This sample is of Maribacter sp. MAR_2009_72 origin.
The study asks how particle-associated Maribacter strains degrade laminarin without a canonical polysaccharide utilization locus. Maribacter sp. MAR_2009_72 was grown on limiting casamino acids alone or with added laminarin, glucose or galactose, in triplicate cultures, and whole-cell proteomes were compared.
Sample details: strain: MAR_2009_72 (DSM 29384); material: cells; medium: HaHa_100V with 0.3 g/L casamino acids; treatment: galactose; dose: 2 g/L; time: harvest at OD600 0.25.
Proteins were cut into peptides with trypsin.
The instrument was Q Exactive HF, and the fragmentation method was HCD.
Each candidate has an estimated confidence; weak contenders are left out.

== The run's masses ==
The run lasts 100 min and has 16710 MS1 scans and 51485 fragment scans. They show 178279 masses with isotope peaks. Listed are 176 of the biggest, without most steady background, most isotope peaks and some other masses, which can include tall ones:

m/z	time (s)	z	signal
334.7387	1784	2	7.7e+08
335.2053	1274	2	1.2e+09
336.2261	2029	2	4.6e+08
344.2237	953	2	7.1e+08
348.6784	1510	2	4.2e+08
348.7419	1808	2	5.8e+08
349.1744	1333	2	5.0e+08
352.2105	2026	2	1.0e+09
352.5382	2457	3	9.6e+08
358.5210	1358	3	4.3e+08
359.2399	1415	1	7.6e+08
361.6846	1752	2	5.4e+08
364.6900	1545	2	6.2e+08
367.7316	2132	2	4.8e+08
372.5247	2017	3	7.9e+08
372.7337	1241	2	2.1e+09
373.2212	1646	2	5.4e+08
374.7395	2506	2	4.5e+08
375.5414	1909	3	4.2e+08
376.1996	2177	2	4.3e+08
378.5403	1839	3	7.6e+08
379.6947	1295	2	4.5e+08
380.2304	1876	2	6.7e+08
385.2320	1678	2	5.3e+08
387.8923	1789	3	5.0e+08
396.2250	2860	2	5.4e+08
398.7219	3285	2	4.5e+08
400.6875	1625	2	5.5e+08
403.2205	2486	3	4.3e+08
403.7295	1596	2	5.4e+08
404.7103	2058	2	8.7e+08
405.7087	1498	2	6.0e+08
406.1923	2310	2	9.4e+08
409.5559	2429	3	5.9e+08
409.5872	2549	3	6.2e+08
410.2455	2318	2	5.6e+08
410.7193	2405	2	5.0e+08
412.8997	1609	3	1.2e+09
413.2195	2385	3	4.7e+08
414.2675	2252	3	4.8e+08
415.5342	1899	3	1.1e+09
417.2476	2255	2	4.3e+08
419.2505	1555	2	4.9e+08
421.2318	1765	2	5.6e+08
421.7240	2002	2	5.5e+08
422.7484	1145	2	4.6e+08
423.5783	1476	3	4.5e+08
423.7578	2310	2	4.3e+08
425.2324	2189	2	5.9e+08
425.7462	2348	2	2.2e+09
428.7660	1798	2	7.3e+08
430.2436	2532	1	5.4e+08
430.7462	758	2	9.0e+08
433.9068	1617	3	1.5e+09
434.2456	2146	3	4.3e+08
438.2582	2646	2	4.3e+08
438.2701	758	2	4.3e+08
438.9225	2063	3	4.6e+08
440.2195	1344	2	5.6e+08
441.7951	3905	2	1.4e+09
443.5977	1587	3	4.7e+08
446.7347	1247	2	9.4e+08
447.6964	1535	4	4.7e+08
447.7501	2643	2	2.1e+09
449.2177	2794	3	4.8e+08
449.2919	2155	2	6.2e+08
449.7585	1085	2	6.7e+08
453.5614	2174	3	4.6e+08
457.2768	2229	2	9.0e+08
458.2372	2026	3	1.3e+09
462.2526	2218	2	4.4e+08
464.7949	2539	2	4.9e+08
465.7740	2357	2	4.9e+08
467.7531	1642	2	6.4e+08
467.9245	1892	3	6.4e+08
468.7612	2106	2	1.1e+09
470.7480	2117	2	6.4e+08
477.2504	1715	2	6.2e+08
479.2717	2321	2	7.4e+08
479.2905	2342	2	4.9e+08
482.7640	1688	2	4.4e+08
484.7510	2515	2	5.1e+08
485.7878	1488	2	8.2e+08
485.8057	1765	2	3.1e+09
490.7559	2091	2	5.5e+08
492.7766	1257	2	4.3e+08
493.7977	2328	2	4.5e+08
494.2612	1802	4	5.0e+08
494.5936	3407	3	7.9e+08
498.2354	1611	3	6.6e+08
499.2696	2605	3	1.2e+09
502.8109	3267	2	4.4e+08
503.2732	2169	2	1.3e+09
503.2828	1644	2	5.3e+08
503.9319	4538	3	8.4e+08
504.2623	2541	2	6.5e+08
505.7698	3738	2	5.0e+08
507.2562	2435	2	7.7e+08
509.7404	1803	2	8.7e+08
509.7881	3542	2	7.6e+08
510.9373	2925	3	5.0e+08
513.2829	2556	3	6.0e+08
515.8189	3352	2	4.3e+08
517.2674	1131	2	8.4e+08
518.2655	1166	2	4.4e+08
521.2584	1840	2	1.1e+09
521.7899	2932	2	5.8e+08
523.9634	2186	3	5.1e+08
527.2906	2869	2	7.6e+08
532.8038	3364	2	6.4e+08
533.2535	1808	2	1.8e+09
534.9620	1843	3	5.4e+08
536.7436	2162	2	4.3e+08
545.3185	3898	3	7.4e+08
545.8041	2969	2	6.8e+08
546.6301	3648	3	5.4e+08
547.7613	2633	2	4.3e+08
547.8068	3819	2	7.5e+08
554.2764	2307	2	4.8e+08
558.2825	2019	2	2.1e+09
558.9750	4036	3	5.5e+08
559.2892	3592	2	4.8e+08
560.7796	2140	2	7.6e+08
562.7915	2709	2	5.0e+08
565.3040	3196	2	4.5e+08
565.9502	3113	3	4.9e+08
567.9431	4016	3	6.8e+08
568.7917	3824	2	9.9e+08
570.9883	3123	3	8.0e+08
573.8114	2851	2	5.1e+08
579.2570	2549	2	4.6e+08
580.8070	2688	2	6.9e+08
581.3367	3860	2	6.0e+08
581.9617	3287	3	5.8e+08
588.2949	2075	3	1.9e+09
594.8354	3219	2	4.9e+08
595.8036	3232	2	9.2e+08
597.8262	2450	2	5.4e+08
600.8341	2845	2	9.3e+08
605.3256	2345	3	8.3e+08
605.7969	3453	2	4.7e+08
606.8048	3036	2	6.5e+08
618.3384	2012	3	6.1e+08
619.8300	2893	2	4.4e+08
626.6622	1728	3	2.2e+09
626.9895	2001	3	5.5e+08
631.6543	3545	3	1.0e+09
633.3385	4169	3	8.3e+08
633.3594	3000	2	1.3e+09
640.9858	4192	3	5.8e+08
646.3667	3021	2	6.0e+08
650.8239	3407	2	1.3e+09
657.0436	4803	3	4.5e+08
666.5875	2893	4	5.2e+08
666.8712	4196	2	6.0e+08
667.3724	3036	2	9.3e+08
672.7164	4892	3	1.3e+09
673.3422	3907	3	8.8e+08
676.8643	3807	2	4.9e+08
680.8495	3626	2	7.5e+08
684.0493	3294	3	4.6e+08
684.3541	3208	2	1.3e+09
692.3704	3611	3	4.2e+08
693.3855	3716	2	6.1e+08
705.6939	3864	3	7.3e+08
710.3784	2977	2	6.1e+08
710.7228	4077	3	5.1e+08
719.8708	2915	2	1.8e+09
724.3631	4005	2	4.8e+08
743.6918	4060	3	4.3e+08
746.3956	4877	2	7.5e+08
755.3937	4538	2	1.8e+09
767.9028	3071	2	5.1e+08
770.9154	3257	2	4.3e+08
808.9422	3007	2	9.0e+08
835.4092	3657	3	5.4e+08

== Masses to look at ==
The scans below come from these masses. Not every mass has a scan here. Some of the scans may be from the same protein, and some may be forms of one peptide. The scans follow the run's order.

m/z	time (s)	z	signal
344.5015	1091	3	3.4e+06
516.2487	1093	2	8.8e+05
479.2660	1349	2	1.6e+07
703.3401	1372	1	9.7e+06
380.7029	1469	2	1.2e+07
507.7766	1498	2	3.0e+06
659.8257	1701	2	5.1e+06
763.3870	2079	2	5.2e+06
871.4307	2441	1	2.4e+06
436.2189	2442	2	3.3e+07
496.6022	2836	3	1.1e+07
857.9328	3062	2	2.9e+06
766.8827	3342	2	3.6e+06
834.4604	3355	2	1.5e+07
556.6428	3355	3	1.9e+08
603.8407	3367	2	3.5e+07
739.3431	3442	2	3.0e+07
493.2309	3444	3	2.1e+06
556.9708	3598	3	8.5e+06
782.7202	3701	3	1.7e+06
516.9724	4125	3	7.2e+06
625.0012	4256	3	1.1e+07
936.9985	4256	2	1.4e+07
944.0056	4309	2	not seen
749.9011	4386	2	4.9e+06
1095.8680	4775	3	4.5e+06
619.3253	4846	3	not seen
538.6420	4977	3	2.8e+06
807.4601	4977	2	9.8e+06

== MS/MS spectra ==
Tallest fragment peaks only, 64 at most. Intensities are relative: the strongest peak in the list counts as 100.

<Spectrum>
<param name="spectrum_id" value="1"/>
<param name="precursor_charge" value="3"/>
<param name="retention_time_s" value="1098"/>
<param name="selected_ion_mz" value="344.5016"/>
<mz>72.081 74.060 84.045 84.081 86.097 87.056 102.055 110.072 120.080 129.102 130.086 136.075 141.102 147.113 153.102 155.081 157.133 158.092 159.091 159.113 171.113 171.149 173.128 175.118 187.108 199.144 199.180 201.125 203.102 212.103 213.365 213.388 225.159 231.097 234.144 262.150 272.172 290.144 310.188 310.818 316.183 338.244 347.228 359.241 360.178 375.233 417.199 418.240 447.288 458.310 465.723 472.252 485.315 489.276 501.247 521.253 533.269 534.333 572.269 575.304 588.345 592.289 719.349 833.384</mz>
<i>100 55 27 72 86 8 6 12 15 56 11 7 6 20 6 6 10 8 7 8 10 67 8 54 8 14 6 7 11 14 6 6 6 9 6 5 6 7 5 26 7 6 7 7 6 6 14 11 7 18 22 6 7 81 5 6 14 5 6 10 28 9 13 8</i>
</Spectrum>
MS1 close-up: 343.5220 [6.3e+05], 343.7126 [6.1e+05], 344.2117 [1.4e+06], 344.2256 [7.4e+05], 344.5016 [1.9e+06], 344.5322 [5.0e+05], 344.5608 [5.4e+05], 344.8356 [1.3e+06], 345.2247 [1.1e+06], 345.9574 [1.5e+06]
Peak annotations:
84.081  immonium K-NH3
74.060  a_1
175.118  y_1
310.818  y_7 3+
465.723  y_7 2+
533.269  y_4
417.199  y_6 2+
719.349  y_5
418.240  y_3
171.113  a_2
87.056  immonium N
833.384  y_6
158.092  y_1-NH3
290.144  y_2
159.091  immonium W
360.178  y_5 2+
Assignment: TPNWDKDR
Certainty: 99%
Protein: N utilization substance protein B (SAMN05192545_2285, A0ABY0UM30, Maribacter dokdonensis)

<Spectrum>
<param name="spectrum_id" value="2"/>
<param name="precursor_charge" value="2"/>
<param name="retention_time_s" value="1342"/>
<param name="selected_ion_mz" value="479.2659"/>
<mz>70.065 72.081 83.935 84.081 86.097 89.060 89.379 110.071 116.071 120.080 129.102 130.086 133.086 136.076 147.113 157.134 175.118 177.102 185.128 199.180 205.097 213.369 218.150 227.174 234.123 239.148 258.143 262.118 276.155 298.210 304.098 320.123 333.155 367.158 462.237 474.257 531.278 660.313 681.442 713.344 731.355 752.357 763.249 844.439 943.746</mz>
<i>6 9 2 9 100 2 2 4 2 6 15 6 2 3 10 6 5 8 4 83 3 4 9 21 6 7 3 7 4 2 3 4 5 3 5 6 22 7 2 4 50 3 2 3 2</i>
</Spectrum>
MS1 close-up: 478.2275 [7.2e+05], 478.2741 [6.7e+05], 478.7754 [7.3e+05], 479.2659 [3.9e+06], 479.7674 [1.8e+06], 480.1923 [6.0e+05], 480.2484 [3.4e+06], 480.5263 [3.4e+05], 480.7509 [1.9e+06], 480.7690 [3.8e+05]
Peak annotations:
86.097  immonium L/I
199.180  a_2
731.355  y_7
531.278  y_5
227.174  b_2
129.102  y_1-H2O
147.113  y_1
84.081  immonium K-NH3
660.313  y_6
474.257  y_4
70.065  immonium P
157.134  int(IA-CO)
130.086  y_1-NH3
276.155  y_2
713.344  y_7-H2O
185.128  int(IA)
258.143  y_2-H2O
844.439  y_8
298.210  b_3
Assignment: LIAEGPTEK
Certainty: 99%

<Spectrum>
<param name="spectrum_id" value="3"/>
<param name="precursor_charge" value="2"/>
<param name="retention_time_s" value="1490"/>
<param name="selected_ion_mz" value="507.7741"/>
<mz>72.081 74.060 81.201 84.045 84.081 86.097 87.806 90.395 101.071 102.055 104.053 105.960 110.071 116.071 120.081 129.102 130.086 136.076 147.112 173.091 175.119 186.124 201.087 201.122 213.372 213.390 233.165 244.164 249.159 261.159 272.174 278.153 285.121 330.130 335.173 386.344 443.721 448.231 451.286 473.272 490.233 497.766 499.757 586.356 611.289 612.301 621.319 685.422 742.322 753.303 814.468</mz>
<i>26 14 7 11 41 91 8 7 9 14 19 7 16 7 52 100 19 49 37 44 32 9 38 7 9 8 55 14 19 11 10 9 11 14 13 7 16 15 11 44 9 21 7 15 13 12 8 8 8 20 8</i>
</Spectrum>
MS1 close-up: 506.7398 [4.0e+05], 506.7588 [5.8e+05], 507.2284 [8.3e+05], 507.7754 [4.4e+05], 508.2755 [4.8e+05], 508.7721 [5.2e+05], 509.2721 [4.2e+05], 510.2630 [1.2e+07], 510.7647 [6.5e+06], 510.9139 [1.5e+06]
Peak annotations:
129.102  y_1-H2O
86.097  immonium L/I
473.272  y_5
173.091  a_2
84.081  immonium K-NH3
201.087  b_2
147.112  y_1
72.081  immonium V
130.086  y_1-NH3
586.356  y_6
330.130  b_3
102.055  immonium E
84.045  immonium E-H2O
685.422  y_7
621.319  b_6-H2O
814.468  y_8
201.122  y_2-NH3
Assignment: AEEVIPASAK
Certainty: 75%
Protein: Elongation factor 4 (lepA, A0A1H4KYF5, Maribacter dokdonensis), if the peptide is right

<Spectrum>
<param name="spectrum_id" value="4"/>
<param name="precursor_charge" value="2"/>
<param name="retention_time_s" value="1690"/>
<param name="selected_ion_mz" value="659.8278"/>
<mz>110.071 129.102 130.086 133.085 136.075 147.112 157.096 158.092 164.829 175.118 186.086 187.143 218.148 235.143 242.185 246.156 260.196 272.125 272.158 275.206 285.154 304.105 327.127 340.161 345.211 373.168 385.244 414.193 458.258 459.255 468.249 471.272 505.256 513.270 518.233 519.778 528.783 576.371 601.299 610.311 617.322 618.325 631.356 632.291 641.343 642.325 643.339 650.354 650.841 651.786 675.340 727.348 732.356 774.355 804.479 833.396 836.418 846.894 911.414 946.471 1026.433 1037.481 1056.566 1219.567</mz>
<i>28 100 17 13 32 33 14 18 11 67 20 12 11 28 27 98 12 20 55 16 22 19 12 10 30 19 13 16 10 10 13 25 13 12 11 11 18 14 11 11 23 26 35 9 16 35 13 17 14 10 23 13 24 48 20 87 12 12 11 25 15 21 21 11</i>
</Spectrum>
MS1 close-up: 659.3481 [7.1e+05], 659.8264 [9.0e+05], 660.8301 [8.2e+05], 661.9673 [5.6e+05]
Peak annotations:
129.102  a_2
833.396  y_8
147.112  y_1
345.211  y_3
946.471  y_9
732.356  y_7
617.322  y_6
272.125  b_3
373.168  b_4
130.086  y_1-NH3
157.096  b_2
468.249  b_5-H2O
513.270  y_5-NH3
1219.567  y_12
459.255  y_4
Assignment: VGDTITDSANPTK
Certainty: 99%
Protein: Elongation factor 4 (lepA, A0A1H4KYF5, Maribacter dokdonensis)

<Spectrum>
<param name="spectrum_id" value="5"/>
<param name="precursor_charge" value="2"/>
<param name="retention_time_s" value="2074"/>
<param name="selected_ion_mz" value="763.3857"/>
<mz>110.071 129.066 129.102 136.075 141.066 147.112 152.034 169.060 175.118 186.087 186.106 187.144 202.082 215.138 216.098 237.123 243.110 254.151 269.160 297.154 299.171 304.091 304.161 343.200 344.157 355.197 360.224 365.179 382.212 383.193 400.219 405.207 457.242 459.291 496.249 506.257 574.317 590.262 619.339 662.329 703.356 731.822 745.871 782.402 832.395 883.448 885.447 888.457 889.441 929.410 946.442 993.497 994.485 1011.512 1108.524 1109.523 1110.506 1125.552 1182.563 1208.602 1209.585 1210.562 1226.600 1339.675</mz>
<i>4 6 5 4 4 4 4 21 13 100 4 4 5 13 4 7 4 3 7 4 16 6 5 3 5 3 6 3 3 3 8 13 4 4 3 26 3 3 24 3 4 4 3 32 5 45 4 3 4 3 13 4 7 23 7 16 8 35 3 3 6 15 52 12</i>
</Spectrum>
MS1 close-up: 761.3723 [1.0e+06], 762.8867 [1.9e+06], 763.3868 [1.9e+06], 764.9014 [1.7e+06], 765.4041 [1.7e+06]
Peak annotations:
186.087  b_2
1226.600  y_10
883.448  y_7
1125.552  y_9
782.402  y_6
506.257  y_4
619.339  y_5
1011.512  y_8
169.060  b_2-NH3
1109.523  y_9-NH3 isotope
299.171  b_3
175.118  y_1
405.207  y_3
215.138  int(IT)
1339.675  y_11
400.219  b_4
1108.524  y_9-NH3
994.485  y_8-NH3
1209.585  y_10-NH3
304.161  y_2
344.157  int(TNQ)
243.110  int(NQ)
136.075  immonium Y
187.144  int(IT-CO)
993.497  y_8-H2O
457.242  int(QITN)
216.098  int(TN)
1208.602  y_10-H2O
382.212  b_4-H2O
496.249  b_5-H2O
343.200  int(QIT)
383.193  b_4-NH3
Assignment: GQITNQTYLTTER as its M+1 isotope
Certainty: 99%
Protein: Elongation factor 4 (lepA, A0A1H4KYF5, Maribacter dokdonensis)

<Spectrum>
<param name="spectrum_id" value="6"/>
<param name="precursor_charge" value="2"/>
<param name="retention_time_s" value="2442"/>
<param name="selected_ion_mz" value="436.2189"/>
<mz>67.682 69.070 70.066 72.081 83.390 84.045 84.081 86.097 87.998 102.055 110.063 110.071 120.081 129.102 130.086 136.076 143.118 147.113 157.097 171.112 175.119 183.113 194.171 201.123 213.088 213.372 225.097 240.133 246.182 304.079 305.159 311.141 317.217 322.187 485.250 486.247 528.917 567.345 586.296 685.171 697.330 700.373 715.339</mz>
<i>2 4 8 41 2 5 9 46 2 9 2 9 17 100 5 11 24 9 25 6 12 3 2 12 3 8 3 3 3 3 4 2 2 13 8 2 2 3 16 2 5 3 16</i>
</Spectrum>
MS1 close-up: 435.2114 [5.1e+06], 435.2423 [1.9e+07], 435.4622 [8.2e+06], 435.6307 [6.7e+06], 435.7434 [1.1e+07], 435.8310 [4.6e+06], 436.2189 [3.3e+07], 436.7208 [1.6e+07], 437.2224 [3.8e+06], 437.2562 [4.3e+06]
Peak annotations:
129.102  a_2
72.081  immonium V
157.097  b_2
120.081  immonium F
586.296  y_4
715.339  y_5
322.187  y_2
175.119  y_1
136.076  immonium Y
102.055  immonium E
485.250  y_3
84.045  immonium E-H2O
305.159  y_2-NH3
311.141  int(YF)
Assignment: GVETYFR
Certainty: 99%
Protein: Elongation factor 4 (lepA, A0A1H4KYF5, Maribacter dokdonensis)

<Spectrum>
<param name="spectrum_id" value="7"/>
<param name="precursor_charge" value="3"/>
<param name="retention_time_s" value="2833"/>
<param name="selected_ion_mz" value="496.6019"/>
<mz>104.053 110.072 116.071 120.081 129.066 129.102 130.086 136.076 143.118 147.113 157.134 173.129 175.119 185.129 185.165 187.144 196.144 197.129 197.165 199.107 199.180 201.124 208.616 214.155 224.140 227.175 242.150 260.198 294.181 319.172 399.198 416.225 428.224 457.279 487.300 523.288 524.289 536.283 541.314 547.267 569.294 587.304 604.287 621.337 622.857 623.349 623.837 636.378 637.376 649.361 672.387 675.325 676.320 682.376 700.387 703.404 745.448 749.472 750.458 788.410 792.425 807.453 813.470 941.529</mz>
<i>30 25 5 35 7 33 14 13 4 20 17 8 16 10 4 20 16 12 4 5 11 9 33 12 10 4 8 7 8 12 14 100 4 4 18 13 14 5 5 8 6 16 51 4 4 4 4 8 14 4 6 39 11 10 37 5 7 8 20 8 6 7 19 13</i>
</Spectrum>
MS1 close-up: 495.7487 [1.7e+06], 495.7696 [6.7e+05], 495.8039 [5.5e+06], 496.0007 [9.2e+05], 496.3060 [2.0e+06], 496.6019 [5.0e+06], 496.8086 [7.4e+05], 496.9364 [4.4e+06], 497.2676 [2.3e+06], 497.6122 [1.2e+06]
Peak annotations:
416.225  y_4
604.287  y_6
675.325  y_7
700.387  b_6
208.616  y_4 2+
104.053  immonium M
813.470  b_7
157.134  int(LA-CO)
175.119  y_1
587.304  b_5
399.198  y_4-NH3
941.529  b_9
319.172  y_3
199.180  int(IL-CO)
185.129  int(LA)
682.376  b_6-H2O
201.124  int(SI)
547.267  y_5
242.150  int(LAG)
173.129  int(SI-CO)
788.410  y_8
129.066  int(AG)
569.294  b_5-H2O
227.175  int(IL)
Assignment: KLEESILAGMPGSR
Certainty: 99%

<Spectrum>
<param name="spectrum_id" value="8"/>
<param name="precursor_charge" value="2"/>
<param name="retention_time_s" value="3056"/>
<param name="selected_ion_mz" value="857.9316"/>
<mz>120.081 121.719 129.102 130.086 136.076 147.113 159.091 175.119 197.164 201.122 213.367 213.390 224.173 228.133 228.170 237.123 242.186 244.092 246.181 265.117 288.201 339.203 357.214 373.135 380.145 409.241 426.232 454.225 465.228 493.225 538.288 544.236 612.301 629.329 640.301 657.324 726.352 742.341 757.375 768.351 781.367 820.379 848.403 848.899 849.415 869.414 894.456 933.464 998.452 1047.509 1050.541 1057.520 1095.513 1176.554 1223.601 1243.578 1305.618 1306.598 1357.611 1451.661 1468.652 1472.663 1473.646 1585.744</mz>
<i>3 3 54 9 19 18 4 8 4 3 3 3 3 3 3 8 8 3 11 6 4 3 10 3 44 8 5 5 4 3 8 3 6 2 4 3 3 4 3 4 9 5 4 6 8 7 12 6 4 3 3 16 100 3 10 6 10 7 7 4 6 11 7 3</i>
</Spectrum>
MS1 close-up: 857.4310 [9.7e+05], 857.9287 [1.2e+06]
Peak annotations:
129.102  y_1-H2O
136.076  immonium Y
147.113  y_1
1057.520  y_8
894.456  y_7
1472.663  y_11
246.181  y_2
1305.618  b_10
357.214  b_3
130.086  y_1-NH3
781.367  y_6
409.241  y_3
242.186  b_2
538.288  y_4
1243.578  y_9
848.899  p-NH3 2+
1468.652  b_11
454.225  b_4-NH3
1451.661  b_11-NH3
640.301  b_5-NH3
159.091  immonium W
1176.554  b_9
1585.744  y_12
339.203  b_3-H2O
1047.509  b_8
657.324  b_5
228.170  y_2-H2O
224.173  b_2-H2O
373.135  int(NEE)
Assignment: KLDNWYLNEEYVK as its M+1 isotope
Certainty: 99%
Protein: N utilization substance protein B (SAMN05192545_2285, A0ABY0UM30, Maribacter dokdonensis)

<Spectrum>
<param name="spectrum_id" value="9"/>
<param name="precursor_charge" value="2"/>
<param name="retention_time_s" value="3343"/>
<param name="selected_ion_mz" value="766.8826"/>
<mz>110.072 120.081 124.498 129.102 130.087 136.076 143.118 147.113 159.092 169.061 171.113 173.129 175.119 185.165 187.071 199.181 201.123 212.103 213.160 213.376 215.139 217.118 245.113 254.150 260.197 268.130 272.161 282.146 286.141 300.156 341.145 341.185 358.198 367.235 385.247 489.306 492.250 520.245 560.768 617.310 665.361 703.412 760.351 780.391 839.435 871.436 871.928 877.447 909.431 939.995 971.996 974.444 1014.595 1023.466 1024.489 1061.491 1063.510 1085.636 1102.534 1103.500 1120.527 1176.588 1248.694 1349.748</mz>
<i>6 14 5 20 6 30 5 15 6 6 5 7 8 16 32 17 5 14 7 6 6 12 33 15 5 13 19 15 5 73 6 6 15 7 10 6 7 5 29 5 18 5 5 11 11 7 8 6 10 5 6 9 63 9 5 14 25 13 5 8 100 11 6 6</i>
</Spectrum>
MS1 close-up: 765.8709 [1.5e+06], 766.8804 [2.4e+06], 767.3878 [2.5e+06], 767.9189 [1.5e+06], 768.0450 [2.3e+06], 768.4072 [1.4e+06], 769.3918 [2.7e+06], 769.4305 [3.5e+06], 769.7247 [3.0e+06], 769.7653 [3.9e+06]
Peak annotations:
1120.527  y_10
300.156  b_3
187.071  b_2
136.076  immonium Y
560.768  y_10 2+
129.102  y_1-H2O
272.161  a_3
665.361  y_6
282.146  b_3-H2O
147.113  y_1
212.103  int(PN)
780.391  y_7
909.431  y_8
1023.466  y_9
1103.500  y_10-NH3
130.087  y_1-NH3
341.145  int(PNE)
169.061  b_2-H2O
143.118  int(GL-CO)
260.197  y_2
171.113  int(GL)
617.310  y_11 2+
Assignment: EGLIPNEN[+0.9840]GNAYLK
Certainty: 98%

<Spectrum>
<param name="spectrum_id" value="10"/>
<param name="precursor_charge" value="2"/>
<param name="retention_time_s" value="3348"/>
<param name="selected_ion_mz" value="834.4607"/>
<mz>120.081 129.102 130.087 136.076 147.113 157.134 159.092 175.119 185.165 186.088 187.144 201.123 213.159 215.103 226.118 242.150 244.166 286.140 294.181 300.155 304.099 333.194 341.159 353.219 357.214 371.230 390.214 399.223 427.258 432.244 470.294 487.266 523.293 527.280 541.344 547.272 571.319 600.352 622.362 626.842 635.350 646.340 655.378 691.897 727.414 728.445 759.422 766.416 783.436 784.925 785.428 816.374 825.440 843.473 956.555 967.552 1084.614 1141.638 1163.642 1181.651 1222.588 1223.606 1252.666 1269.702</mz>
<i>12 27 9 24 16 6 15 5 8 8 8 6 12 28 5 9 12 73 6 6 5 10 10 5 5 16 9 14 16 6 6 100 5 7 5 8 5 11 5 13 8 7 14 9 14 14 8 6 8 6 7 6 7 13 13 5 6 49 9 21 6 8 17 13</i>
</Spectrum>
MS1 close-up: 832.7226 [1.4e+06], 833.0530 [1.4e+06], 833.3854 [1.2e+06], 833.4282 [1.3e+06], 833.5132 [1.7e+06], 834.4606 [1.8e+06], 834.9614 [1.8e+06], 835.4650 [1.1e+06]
Peak annotations:
487.266  y_4
286.140  b_3
1141.638  y_10
215.103  b_2
129.102  y_1-H2O
1181.651  b_11
1252.666  y_11-NH3
371.230  a_4
147.113  y_1
159.092  immonium W
728.445  y_6
399.223  b_4
727.414  y_13 2+
1269.702  y_11
843.473  y_7
626.842  y_11-NH3 2+
956.555  y_8
600.352  y_5
333.194  y_2
341.159  int(PGW)
691.897  y_12 2+
130.087  y_1-NH3
1163.642  b_11-H2O
242.150  int(LQ)
390.214  y_3
635.350  y_11 2+
186.088  int(QG)
527.280  b_5
825.440  b_8
785.428  y_14 2+ isotope
1084.614  y_9
300.155  int(DAL)
470.294  int(IDKL)
784.925  y_14 2+
357.214  int(IDK)
571.319  y_10 2+
Assignment: VDALQGQIDKLPGWK
Certainty: 99%

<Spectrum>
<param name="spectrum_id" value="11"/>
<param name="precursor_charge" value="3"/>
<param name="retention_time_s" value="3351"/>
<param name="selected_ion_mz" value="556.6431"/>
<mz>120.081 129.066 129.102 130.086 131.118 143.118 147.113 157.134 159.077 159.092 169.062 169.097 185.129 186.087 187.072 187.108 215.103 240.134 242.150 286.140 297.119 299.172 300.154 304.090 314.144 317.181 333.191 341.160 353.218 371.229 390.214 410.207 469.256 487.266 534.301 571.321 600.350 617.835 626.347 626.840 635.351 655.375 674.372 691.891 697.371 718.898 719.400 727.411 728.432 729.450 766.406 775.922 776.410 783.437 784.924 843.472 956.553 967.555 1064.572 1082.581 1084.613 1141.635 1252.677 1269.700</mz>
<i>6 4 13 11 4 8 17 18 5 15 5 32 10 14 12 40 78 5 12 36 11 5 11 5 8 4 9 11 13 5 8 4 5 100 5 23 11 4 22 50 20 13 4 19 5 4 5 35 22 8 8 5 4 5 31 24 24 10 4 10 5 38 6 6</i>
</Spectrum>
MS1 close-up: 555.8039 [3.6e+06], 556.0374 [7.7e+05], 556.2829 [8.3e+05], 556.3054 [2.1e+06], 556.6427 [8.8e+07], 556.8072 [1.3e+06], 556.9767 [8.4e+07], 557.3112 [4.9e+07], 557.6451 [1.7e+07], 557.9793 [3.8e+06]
The same neutral mass as scan 10, at another charge and at about the same time. The peaks in common include that scan's y_9, y_10, y_10 2+, y_11, y_11 2+, y_12 2+, y_13 2+ and y_14 2+.
Peak annotations:
487.266  y_4
215.103  b_2
626.840  y_11-NH3 2+
187.108  a_2
1141.635  y_10
286.140  b_3
727.411  y_13 2+
784.924  y_14 2+
843.472  y_7
956.553  y_8
571.321  y_10 2+
626.347  y_11-H2O 2+
635.351  y_11 2+
691.891  y_12 2+
157.134  int(AL-CO)
147.113  y_1
159.092  immonium W
186.087  int(QG)
129.102  y_1-H2O
187.072  int(DA)
242.150  int(LQ)
300.154  int(DAL)
130.086  y_1-NH3
600.350  y_5
341.160  int(PGW)
185.129  int(AL)
333.191  y_2
314.144  int(QGQ)
390.214  y_3
1269.700  y_11
1252.677  y_11-NH3
159.077  int(DA-CO)
1084.613  y_9
775.922  y_14-H2O 2+
534.301  y_9-NH3 2+
299.172  int(LQG)
719.400  y_13-NH3 2+ isotope
469.256  y_4-H2O
718.898  y_13-NH3 2+
776.410  y_14-NH3 2+
Assignment: VDALQGQIDKLPGWK
Certainty: 99%

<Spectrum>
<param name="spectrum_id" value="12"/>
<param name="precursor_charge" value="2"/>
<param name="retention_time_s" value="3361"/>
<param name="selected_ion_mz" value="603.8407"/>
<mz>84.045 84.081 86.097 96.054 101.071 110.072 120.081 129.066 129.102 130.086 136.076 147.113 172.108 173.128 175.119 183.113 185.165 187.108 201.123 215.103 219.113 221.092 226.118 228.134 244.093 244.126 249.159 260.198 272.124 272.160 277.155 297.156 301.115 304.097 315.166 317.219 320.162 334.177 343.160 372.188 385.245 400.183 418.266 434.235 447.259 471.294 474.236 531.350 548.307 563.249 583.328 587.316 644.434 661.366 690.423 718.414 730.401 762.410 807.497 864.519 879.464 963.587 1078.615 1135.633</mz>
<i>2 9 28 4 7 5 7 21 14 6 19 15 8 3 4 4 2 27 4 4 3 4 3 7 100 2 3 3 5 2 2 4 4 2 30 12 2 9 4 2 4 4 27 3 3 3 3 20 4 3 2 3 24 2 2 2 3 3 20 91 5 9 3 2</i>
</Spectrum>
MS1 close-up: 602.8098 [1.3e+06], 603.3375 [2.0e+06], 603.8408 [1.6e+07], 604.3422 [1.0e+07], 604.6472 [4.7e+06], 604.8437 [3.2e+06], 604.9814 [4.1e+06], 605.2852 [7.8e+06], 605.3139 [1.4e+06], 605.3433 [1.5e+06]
Peak annotations:
244.093  b_3
864.519  y_8
315.166  a_4
86.097  immonium L/I
418.266  y_4
187.108  int(DV-CO)
644.434  y_6
129.066  b_2
807.497  y_7
531.350  y_5
136.076  immonium Y
147.113  y_1
129.102  y_1-H2O
317.219  y_3
84.081  immonium K-NH3
963.587  y_9
334.177  int(GYL)
101.071  a_2
130.086  y_1-NH3
272.124  int(GDV)
400.183  b_5
385.245  int(LITG)
343.160  b_4
215.103  int(DV)
221.092  int(GY)
1078.615  y_10
260.198  y_2
563.249  b_6
447.259  int(GYLI)
249.159  int(YL-CO)
320.162  int(VGY)
277.155  int(YL)
272.160  int(ITG)
372.188  a_5
1135.633  y_11
Assignment: AGDVGYLITGIK
Certainty: 99%
Protein: a variant or close relative of Elongation factor 4 (lepA, A0A1H4KYF5, Maribacter dokdonensis)

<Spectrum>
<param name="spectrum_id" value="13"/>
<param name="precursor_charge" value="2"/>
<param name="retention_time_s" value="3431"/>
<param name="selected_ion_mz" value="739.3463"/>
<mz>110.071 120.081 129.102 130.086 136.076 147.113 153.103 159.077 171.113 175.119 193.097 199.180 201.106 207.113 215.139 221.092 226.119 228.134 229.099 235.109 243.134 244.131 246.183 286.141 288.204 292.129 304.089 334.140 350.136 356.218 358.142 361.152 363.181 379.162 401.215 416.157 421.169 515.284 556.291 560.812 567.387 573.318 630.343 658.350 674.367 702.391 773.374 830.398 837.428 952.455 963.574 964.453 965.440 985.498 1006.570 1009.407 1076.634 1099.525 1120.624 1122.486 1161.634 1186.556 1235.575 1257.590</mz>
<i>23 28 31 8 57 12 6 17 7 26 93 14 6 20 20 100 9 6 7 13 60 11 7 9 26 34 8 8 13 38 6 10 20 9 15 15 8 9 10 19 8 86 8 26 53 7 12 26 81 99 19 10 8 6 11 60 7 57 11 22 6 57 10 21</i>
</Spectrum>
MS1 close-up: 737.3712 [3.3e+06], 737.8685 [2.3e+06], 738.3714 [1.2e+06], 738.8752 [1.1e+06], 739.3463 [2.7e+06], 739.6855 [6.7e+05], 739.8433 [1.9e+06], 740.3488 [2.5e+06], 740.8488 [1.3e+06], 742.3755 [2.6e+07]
Peak annotations:
221.092  b_2
952.455  y_8
193.097  a_2
573.318  y_5
837.428  y_7
1186.556  y_10
1099.525  y_9
136.076  immonium Y
674.367  y_6
292.129  b_3
120.081  immonium F
175.119  y_1
1257.590  y_11
363.181  y_3
207.113  int(YA-CO)
159.077  int(AS)
235.109  int(YA)
350.136  int(SFD)
361.152  b_4-H2O
556.291  y_5-NH3
379.162  b_4
421.169  int(ASFD)
171.113  int(IG)
Assignment: GYASFDYTPIGMR
Certainty: 99%
Protein: Elongation factor 4 (lepA, A0A1H4KYF5, Maribacter dokdonensis)

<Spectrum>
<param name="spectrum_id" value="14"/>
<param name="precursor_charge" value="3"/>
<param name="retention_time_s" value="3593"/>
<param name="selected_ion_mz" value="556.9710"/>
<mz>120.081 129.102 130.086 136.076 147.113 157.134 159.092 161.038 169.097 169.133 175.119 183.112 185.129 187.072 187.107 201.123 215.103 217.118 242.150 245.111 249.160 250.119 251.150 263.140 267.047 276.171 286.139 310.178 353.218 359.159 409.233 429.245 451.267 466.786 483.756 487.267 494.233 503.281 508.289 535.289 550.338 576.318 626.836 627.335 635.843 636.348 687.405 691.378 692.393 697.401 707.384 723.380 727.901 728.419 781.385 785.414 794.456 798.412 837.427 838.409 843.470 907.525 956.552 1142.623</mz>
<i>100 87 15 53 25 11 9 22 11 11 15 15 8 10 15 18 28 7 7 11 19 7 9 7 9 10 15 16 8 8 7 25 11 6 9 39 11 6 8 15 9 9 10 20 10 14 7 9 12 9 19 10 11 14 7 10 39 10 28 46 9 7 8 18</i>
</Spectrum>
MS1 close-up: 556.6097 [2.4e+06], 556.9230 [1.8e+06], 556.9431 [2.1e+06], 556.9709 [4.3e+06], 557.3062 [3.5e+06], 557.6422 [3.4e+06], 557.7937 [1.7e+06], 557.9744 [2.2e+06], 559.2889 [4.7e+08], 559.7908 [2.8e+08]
Relative to scan 11, the neutral mass is about 0.98 Da heavier. Shared peaks include that scan's b_2, b_3, y_1, y_4, y_7 and y_8. Shifted by that mass, divided by the ion's charge: scan 11's y_10 to 1142.623, y_11 2+ to 635.843, y_12 2+ to 692.393, y_13 2+ to 727.901, y_14 2+ to 785.414.
Peak annotations:
129.102  y_1-H2O
487.267  y_4
215.103  b_2
147.113  y_1
627.335  y_11-NH3 2+
1142.623  y_10
187.107  a_2
535.289  b_10 2+
286.139  b_3
130.086  y_1-NH3
636.348  y_11 2+ isotope
692.393  y_12 2+
727.901  y_13 2+
785.414  y_14 2+
626.836  y_11-H2O 2+
635.843  y_11 2+
159.092  immonium W
843.470  y_7
956.552  y_8
Assignment: VDALQGQ[+0.9840]IDKLPGWK
Certainty: 95%

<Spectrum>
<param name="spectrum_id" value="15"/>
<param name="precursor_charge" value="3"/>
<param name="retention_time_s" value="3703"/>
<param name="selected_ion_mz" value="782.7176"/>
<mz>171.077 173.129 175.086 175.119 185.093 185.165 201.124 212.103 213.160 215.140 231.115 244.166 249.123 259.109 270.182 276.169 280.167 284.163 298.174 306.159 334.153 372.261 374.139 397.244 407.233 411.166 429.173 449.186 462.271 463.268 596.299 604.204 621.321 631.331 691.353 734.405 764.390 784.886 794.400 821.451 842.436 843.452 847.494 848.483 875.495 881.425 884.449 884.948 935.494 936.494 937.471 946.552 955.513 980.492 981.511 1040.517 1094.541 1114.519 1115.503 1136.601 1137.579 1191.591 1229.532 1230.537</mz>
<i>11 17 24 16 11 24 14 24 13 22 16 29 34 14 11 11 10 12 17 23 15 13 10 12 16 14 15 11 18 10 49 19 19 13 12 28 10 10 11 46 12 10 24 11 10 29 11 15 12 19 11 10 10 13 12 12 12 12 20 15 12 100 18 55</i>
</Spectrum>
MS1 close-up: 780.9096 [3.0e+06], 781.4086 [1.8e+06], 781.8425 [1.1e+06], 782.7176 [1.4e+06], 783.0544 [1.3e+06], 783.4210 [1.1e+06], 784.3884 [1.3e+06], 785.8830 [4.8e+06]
Peak annotations:
1191.591  y_10
596.299  y_10 2+
249.123  a_2
881.425  y_7
298.174  int(TVP)
175.119  y_1
259.109  b_2-H2O
631.331  y_5
980.492  y_8
1094.541  y_9
794.400  y_6
276.169  y_2
374.139  b_3-H2O
280.167  int(TVP-H2O)
Assignment: EFDM[+15.9949]TVITTVPNVSYHAFTR as its M+2 isotope
Certainty: 90%
Protein: Elongation factor 4 (lepA, A0A1H4KYF5, Maribacter dokdonensis)

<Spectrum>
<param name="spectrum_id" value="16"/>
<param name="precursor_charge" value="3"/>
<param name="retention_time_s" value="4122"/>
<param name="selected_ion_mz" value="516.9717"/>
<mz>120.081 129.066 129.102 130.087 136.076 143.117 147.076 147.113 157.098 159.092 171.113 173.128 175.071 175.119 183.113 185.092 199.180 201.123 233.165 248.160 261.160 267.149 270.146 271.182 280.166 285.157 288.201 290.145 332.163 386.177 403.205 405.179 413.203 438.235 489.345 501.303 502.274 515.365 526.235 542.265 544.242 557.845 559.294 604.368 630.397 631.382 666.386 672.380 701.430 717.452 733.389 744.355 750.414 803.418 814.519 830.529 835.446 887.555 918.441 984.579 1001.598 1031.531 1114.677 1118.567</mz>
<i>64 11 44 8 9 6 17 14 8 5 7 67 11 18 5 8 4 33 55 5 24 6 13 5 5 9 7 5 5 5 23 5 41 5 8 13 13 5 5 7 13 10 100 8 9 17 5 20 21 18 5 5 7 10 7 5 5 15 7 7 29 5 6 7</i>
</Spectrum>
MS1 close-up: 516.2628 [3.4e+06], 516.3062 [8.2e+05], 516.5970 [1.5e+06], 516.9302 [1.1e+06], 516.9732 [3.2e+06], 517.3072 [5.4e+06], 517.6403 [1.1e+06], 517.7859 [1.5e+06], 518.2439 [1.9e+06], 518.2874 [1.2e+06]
Peak annotations:
120.081  immonium F
129.102  y_1-H2O
1001.598  y_9
717.452  y_6
147.076  a_2
631.382  y_11 2+
887.555  y_8
147.113  y_1
270.146  b_3-H2O
501.303  y_9 2+
175.071  b_2
557.845  y_10 2+
285.157  int(ING)
489.345  y_4
604.368  y_5
130.087  y_1-NH3
984.579  y_9-NH3
1114.677  y_10
830.529  y_7
248.160  y_2
Assignment: SSIFINGILDKLTK
Certainty: 99%
Protein: N utilization substance protein B (SAMN05192545_2285, A0ABY0UM30, Maribacter dokdonensis)
Likely also present: SIMPSIDMLGVNNR (3+), giving y_1 175.119, b_2 201.123, b_3 332.163, y_3 403.205, y_4 502.274, y_5 559.294, y_6 672.380, b_7 744.355, y_7 803.418, y_8 918.441, y_9 1031.531, y_10 1118.567

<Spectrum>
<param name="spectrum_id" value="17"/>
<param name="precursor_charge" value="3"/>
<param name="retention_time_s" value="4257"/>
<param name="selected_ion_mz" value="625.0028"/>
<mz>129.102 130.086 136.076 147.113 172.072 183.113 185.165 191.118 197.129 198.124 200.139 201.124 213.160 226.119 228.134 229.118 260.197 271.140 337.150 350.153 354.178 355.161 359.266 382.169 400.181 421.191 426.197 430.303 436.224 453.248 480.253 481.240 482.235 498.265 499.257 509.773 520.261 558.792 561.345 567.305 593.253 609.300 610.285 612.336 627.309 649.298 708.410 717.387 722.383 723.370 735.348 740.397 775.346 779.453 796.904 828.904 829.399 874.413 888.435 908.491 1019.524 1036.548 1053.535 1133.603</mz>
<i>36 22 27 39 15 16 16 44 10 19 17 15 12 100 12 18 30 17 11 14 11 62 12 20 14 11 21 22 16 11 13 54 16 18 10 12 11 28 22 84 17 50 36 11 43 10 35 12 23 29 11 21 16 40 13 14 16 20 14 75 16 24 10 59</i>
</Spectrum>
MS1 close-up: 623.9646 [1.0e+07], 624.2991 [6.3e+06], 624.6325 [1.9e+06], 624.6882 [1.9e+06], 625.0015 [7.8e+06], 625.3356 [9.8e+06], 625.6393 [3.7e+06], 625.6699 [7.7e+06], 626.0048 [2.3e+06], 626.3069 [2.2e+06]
Peak annotations:
226.119  int(PQ)
567.305  y_10 2+
908.491  y_8
355.161  int(PQE)
1133.603  y_10
481.240  b_5-NH3
609.300  b_6-H2O
627.309  b_6
779.453  y_7
147.113  y_1
129.102  y_1-H2O
610.285  b_6-NH3
708.410  y_6
260.197  y_2
723.370  b_7-NH3
558.792  y_10-NH3 2+
1036.548  y_9
722.383  b_7-H2O
130.086  y_1-NH3
561.345  y_5
430.303  y_4
740.397  b_7
426.197  int(PQEA)
382.169  b_4-NH3
198.124  int(PQ-CO)
229.118  int(VE)
498.265  b_5
200.139  a_2
271.140  int(VGN)
1019.524  y_9-NH3
185.165  int(VL-CO)
172.072  int(GN)
201.124  int(VE-CO)
400.181  int(GNVE)
350.153  int(AFM)
480.253  b_5-H2O
228.134  b_2
359.266  y_3
213.160  int(VL)
509.773  y_9-H2O 2+
337.150  int(PQE-H2O)
421.191  int(AFMA)
Assignment: QVGNVEIPQEAFMAVLK
Certainty: 99%
Protein: Elongation factor 4 (lepA, A0A1H4KYF5, Maribacter dokdonensis)

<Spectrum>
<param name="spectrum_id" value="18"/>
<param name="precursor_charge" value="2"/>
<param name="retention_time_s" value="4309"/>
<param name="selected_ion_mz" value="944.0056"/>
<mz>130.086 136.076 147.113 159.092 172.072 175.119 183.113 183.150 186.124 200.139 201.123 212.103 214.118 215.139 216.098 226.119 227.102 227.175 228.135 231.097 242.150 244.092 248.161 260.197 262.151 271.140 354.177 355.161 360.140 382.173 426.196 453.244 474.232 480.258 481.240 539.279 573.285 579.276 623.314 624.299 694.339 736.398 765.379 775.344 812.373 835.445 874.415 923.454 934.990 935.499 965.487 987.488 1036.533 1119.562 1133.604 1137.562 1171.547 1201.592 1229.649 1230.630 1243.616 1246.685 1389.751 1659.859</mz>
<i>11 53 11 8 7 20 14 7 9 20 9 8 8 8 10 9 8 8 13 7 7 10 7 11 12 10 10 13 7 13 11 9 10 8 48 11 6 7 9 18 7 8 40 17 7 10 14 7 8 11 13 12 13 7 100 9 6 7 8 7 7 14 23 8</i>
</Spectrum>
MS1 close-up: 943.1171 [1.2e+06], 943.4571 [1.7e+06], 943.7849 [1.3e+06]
Peak annotations:
1133.604  y_10
481.240  b_5-NH3
1389.751  y_12
200.139  a_2
624.299  b_6-NH3
1246.685  y_11
355.161  int(PQE)
228.135  b_2
382.173  b_4-NH3
147.113  y_1
935.499  p-NH3 2+
260.197  y_2
130.086  y_1-NH3
426.196  int(PQEA)
271.140  int(VGN)
226.119  int(PQ)
623.314  b_6-H2O
186.124  int(NV-CO)
1229.649  y_11-NH3
480.258  b_5-H2O
1659.859  y_15
214.118  int(NV)
934.990  p-H2O 2+
736.398  b_7-H2O
172.072  int(GN)
Assignment: QVGNVE[+14.0157]IPQEAFMAVLK
Certainty: 40%
Protein: Elongation factor 4 (lepA, A0A1H4KYF5, Maribacter dokdonensis), if the peptide is right

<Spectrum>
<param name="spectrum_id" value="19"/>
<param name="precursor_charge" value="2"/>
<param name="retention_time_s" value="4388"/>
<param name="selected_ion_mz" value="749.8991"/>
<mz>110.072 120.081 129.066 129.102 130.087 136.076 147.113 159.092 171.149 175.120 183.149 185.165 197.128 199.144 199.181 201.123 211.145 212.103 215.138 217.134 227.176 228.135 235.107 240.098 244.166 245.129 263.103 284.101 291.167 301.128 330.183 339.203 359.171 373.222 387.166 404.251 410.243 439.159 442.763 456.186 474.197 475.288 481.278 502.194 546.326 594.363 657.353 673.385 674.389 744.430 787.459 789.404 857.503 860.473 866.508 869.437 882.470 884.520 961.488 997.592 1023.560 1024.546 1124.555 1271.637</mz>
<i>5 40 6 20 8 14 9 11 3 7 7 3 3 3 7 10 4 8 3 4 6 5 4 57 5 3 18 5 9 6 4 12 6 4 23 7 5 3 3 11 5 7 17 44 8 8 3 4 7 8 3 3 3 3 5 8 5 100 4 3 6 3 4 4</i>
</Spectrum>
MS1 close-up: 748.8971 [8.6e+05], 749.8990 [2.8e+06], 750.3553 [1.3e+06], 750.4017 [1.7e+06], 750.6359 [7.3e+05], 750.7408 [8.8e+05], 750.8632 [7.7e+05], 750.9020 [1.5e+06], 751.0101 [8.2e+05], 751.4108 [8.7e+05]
Peak annotations:
884.520  y_9
240.098  b_2
502.194  b_4
120.081  immonium F
387.166  b_3
129.102  y_1-H2O
263.103  int(FD)
481.278  int(PIQAA)
339.203  int(PIQ)
147.113  y_1
291.167  y_3
594.363  int(PIQAAI)
212.103  a_2
546.326  y_6
130.087  y_1-NH3
475.288  y_5
674.389  y_7
404.251  y_4
183.149  int(IP-CO)
359.171  a_3
474.197  a_4
410.243  int(PIQA)
866.508  y_9-H2O
211.145  int(IP)
235.107  int(FD-CO)
657.353  y_7-NH3
442.763  y_9 2+
Assignment: [-17.0265]-QQFDIPIQAAIGSK
Certainty: 99%
Protein: Elongation factor 4 (lepA, A0A1H4KYF5, Maribacter dokdonensis)

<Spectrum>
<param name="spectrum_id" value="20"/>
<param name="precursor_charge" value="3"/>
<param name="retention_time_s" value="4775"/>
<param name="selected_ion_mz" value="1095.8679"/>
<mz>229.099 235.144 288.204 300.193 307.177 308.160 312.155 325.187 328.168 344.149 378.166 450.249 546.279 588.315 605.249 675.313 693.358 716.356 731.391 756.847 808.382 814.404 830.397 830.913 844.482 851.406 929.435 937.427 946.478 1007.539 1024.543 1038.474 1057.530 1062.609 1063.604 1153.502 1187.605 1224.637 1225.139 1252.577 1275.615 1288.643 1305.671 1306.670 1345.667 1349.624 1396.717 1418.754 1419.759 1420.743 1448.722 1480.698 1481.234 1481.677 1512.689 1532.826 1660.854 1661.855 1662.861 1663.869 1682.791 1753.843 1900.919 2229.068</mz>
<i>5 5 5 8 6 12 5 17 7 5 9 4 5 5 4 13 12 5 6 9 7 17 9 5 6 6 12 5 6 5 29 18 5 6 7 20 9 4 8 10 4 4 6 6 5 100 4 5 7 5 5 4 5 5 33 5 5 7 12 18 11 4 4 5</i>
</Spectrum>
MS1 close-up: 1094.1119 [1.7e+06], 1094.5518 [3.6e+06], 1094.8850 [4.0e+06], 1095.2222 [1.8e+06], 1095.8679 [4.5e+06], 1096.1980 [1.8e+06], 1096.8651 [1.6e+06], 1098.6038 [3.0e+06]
Peak annotations:
1349.624  y_11
1512.689  y_12
1153.502  y_9
1038.474  y_8
325.187  b_3
675.313  y_11 2+
929.435  b_9
693.358  y_5
308.160  b_3-NH3
1682.791  y_14
1252.577  y_10
756.847  y_12 2+
328.168  int(PMV)
808.382  y_6
307.177  b_3-H2O
312.155  int(PVD)
288.204  y_2
1057.530  b_10
229.099  int(PM)
937.427  y_7
546.279  int(PMVFA)
1753.843  y_15
1900.919  y_16
1480.698  y_26 2+
Assignment: NPIGGFEDVKPMVFAGIYPVDTEDFEELR as its M+1 isotope
Certainty: 99%
Protein: a variant or close relative of Elongation factor 4 (lepA, A0A1H4KYF5, Maribacter dokdonensis)

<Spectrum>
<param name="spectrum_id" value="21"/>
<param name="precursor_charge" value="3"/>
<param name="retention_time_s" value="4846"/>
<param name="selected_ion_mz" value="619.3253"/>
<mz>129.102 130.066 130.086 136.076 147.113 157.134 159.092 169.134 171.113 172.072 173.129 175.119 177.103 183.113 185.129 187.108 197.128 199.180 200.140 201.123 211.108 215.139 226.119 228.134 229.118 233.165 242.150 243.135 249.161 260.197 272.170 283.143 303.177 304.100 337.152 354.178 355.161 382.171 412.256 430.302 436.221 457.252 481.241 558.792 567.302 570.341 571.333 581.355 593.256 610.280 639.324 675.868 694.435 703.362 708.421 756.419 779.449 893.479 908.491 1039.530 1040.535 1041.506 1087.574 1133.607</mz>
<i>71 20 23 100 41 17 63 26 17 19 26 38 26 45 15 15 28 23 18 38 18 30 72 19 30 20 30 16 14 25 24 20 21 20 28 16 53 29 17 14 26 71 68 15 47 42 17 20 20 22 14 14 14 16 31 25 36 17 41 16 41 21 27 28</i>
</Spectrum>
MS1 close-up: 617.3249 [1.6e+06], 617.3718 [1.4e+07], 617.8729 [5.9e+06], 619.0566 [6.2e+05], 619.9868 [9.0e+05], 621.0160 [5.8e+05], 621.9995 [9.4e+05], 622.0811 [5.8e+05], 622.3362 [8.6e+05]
Compared with scan 17, this peptide measures about 17.03 Da lighter. Shared peaks include scan 17's y_1, y_2, y_4, y_7, y_8, y_10 and y_10 2+. Shifted by that mass: scan 17's b_2 to 211.108, b_5 to 481.241, b_6 to 610.280.
Peak annotations:
129.102  y_1-H2O
481.241  b_5
355.161  int(PQE)
567.302  y_10 2+
183.113  a_2
908.491  y_8
147.113  y_1
779.449  y_7
382.171  b_4
337.152  int(PQE-H2O)
1133.607  y_10
260.197  y_2
130.086  y_1-NH3
610.280  b_6
593.256  b_6-NH3
211.108  b_2
354.178  a_4
558.792  y_10-NH3 2+
430.302  y_4
Assignment: [-17.0265]-QVGNVEIPQEAFMAVLK
Certainty: 99%
Protein: Elongation factor 4 (lepA, A0A1H4KYF5, Maribacter dokdonensis)

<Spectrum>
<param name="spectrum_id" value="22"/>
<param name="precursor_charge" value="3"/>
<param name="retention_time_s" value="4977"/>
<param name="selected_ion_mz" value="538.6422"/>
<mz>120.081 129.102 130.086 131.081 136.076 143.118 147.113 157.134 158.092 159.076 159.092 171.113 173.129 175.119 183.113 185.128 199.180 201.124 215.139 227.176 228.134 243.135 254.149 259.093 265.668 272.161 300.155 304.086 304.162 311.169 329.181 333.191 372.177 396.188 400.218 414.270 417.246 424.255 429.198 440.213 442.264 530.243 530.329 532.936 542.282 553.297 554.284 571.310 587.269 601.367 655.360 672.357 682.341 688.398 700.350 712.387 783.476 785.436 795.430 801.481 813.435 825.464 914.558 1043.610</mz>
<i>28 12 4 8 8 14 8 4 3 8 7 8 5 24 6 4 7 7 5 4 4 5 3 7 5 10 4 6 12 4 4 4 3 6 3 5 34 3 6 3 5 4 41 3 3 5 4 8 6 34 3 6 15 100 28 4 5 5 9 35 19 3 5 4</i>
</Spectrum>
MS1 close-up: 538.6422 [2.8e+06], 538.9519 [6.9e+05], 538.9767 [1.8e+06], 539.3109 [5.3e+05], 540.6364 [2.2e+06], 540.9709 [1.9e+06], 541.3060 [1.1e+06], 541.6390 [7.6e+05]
Peak annotations:
688.398  y_6
530.329  y_4
801.481  y_7
601.367  y_5
417.246  y_3
700.350  b_7
175.119  y_1
813.435  b_8
682.341  b_7-H2O
143.118  int(GI-CO)
304.162  y_2
272.161  b_3
795.430  b_8-H2O
571.310  b_6
131.081  a_2
159.076  b_2
171.113  int(GI)
199.180  int(IL-CO)
201.124  int(LS)
259.093  int(EE)
429.198  int(GIEE)
183.113  int(LS-H2O)
672.357  a_7
414.270  a_5
173.129  int(LS-CO)
442.264  b_5
785.436  a_8
265.668  y_4 2+
215.139  int(IE-CO)
783.476  y_7-H2O
553.297  b_6-H2O
243.135  int(IE)
329.181  b_4
300.155  int(GIE)
311.169  b_4-H2O
185.128  int(AI)
157.134  int(AI-CO)
227.176  int(IL)
228.134  int(GIG)
1043.610  y_9
254.149  b_3-H2O
372.177  int(IEE)
424.255  b_5-H2O
158.092  y_1-NH3
400.218  y_3-NH3
Assignment: TGIGIEEILSAIIER
Certainty: 99%
Protein: Elongation factor 4 (lepA, A0A1H4KYF5, Maribacter dokdonensis)

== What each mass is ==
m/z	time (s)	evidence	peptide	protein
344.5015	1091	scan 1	TPNWDKDR	N utilization substance protein B (A0ABY0UM30)
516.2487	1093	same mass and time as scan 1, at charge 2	TPNWDKDR	N utilization substance protein B (A0ABY0UM30)
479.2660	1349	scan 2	LIAEGPTEK	-
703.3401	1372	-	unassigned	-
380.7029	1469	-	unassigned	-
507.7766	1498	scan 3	AEEVIPASAK (uncertain)	lepA, if the peptide is right
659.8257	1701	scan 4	VGDTITDSANPTK	lepA
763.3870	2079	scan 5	GQITNQTYLTTER as its M+1 isotope	lepA
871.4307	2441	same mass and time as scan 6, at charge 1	GVETYFR	lepA
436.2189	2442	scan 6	GVETYFR	lepA
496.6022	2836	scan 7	KLEESILAGMPGSR	-
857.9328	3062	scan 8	KLDNWYLNEEYVK as its M+1 isotope	N utilization substance protein B (A0ABY0UM30)
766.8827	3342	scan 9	EGLIPNEN[+0.9840]GNAYLK	-
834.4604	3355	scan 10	VDALQGQIDKLPGWK	-
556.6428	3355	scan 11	VDALQGQIDKLPGWK	-
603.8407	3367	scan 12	AGDVGYLITGIK	a variant or close relative of lepA
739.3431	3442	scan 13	GYASFDYTPIGMR	lepA
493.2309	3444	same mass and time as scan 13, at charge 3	GYASFDYTPIGMR	lepA
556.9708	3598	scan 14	VDALQGQ[+0.9840]IDKLPGWK	-
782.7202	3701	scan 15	EFDM[+15.9949]TVITTVPNVSYHAFTR as its M+2 isotope	lepA
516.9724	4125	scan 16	SSIFINGILDKLTK	N utilization substance protein B (A0ABY0UM30)
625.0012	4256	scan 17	QVGNVEIPQEAFMAVLK	lepA
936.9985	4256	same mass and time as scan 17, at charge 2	QVGNVEIPQEAFMAVLK	lepA
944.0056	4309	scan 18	QVGNVE[+14.0157]IPQEAFMAVLK (only a guess)	lepA, if the peptide is right
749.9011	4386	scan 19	[-17.0265]-QQFDIPIQAAIGSK	lepA
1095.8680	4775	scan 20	NPIGGFEDVKPMVFAGIYPVDTEDFEELR as its M+1 isotope	a variant or close relative of lepA
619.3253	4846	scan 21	[-17.0265]-QVGNVEIPQEAFMAVLK	lepA
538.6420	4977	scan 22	TGIGIEEILSAIIER	lepA
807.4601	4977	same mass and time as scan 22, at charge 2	TGIGIEEILSAIIER	lepA

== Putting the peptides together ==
- Scans 1, 8 and 16: 3 peptides of N utilization substance protein B (SAMN05192545_2285, A0ABY0UM30, Maribacter dokdonensis). These scans cover residues 106-118, 236-243 and 286-299 of its 315 residues.
- Scans 4, 5, 6, 12, 13, 15, 17, 19, 20, 21 and 22: 10 peptides of Elongation factor 4 (lepA, A0A1H4KYF5, Maribacter dokdonensis) or of its close relatives. Scans 3 and 18 may belong here too.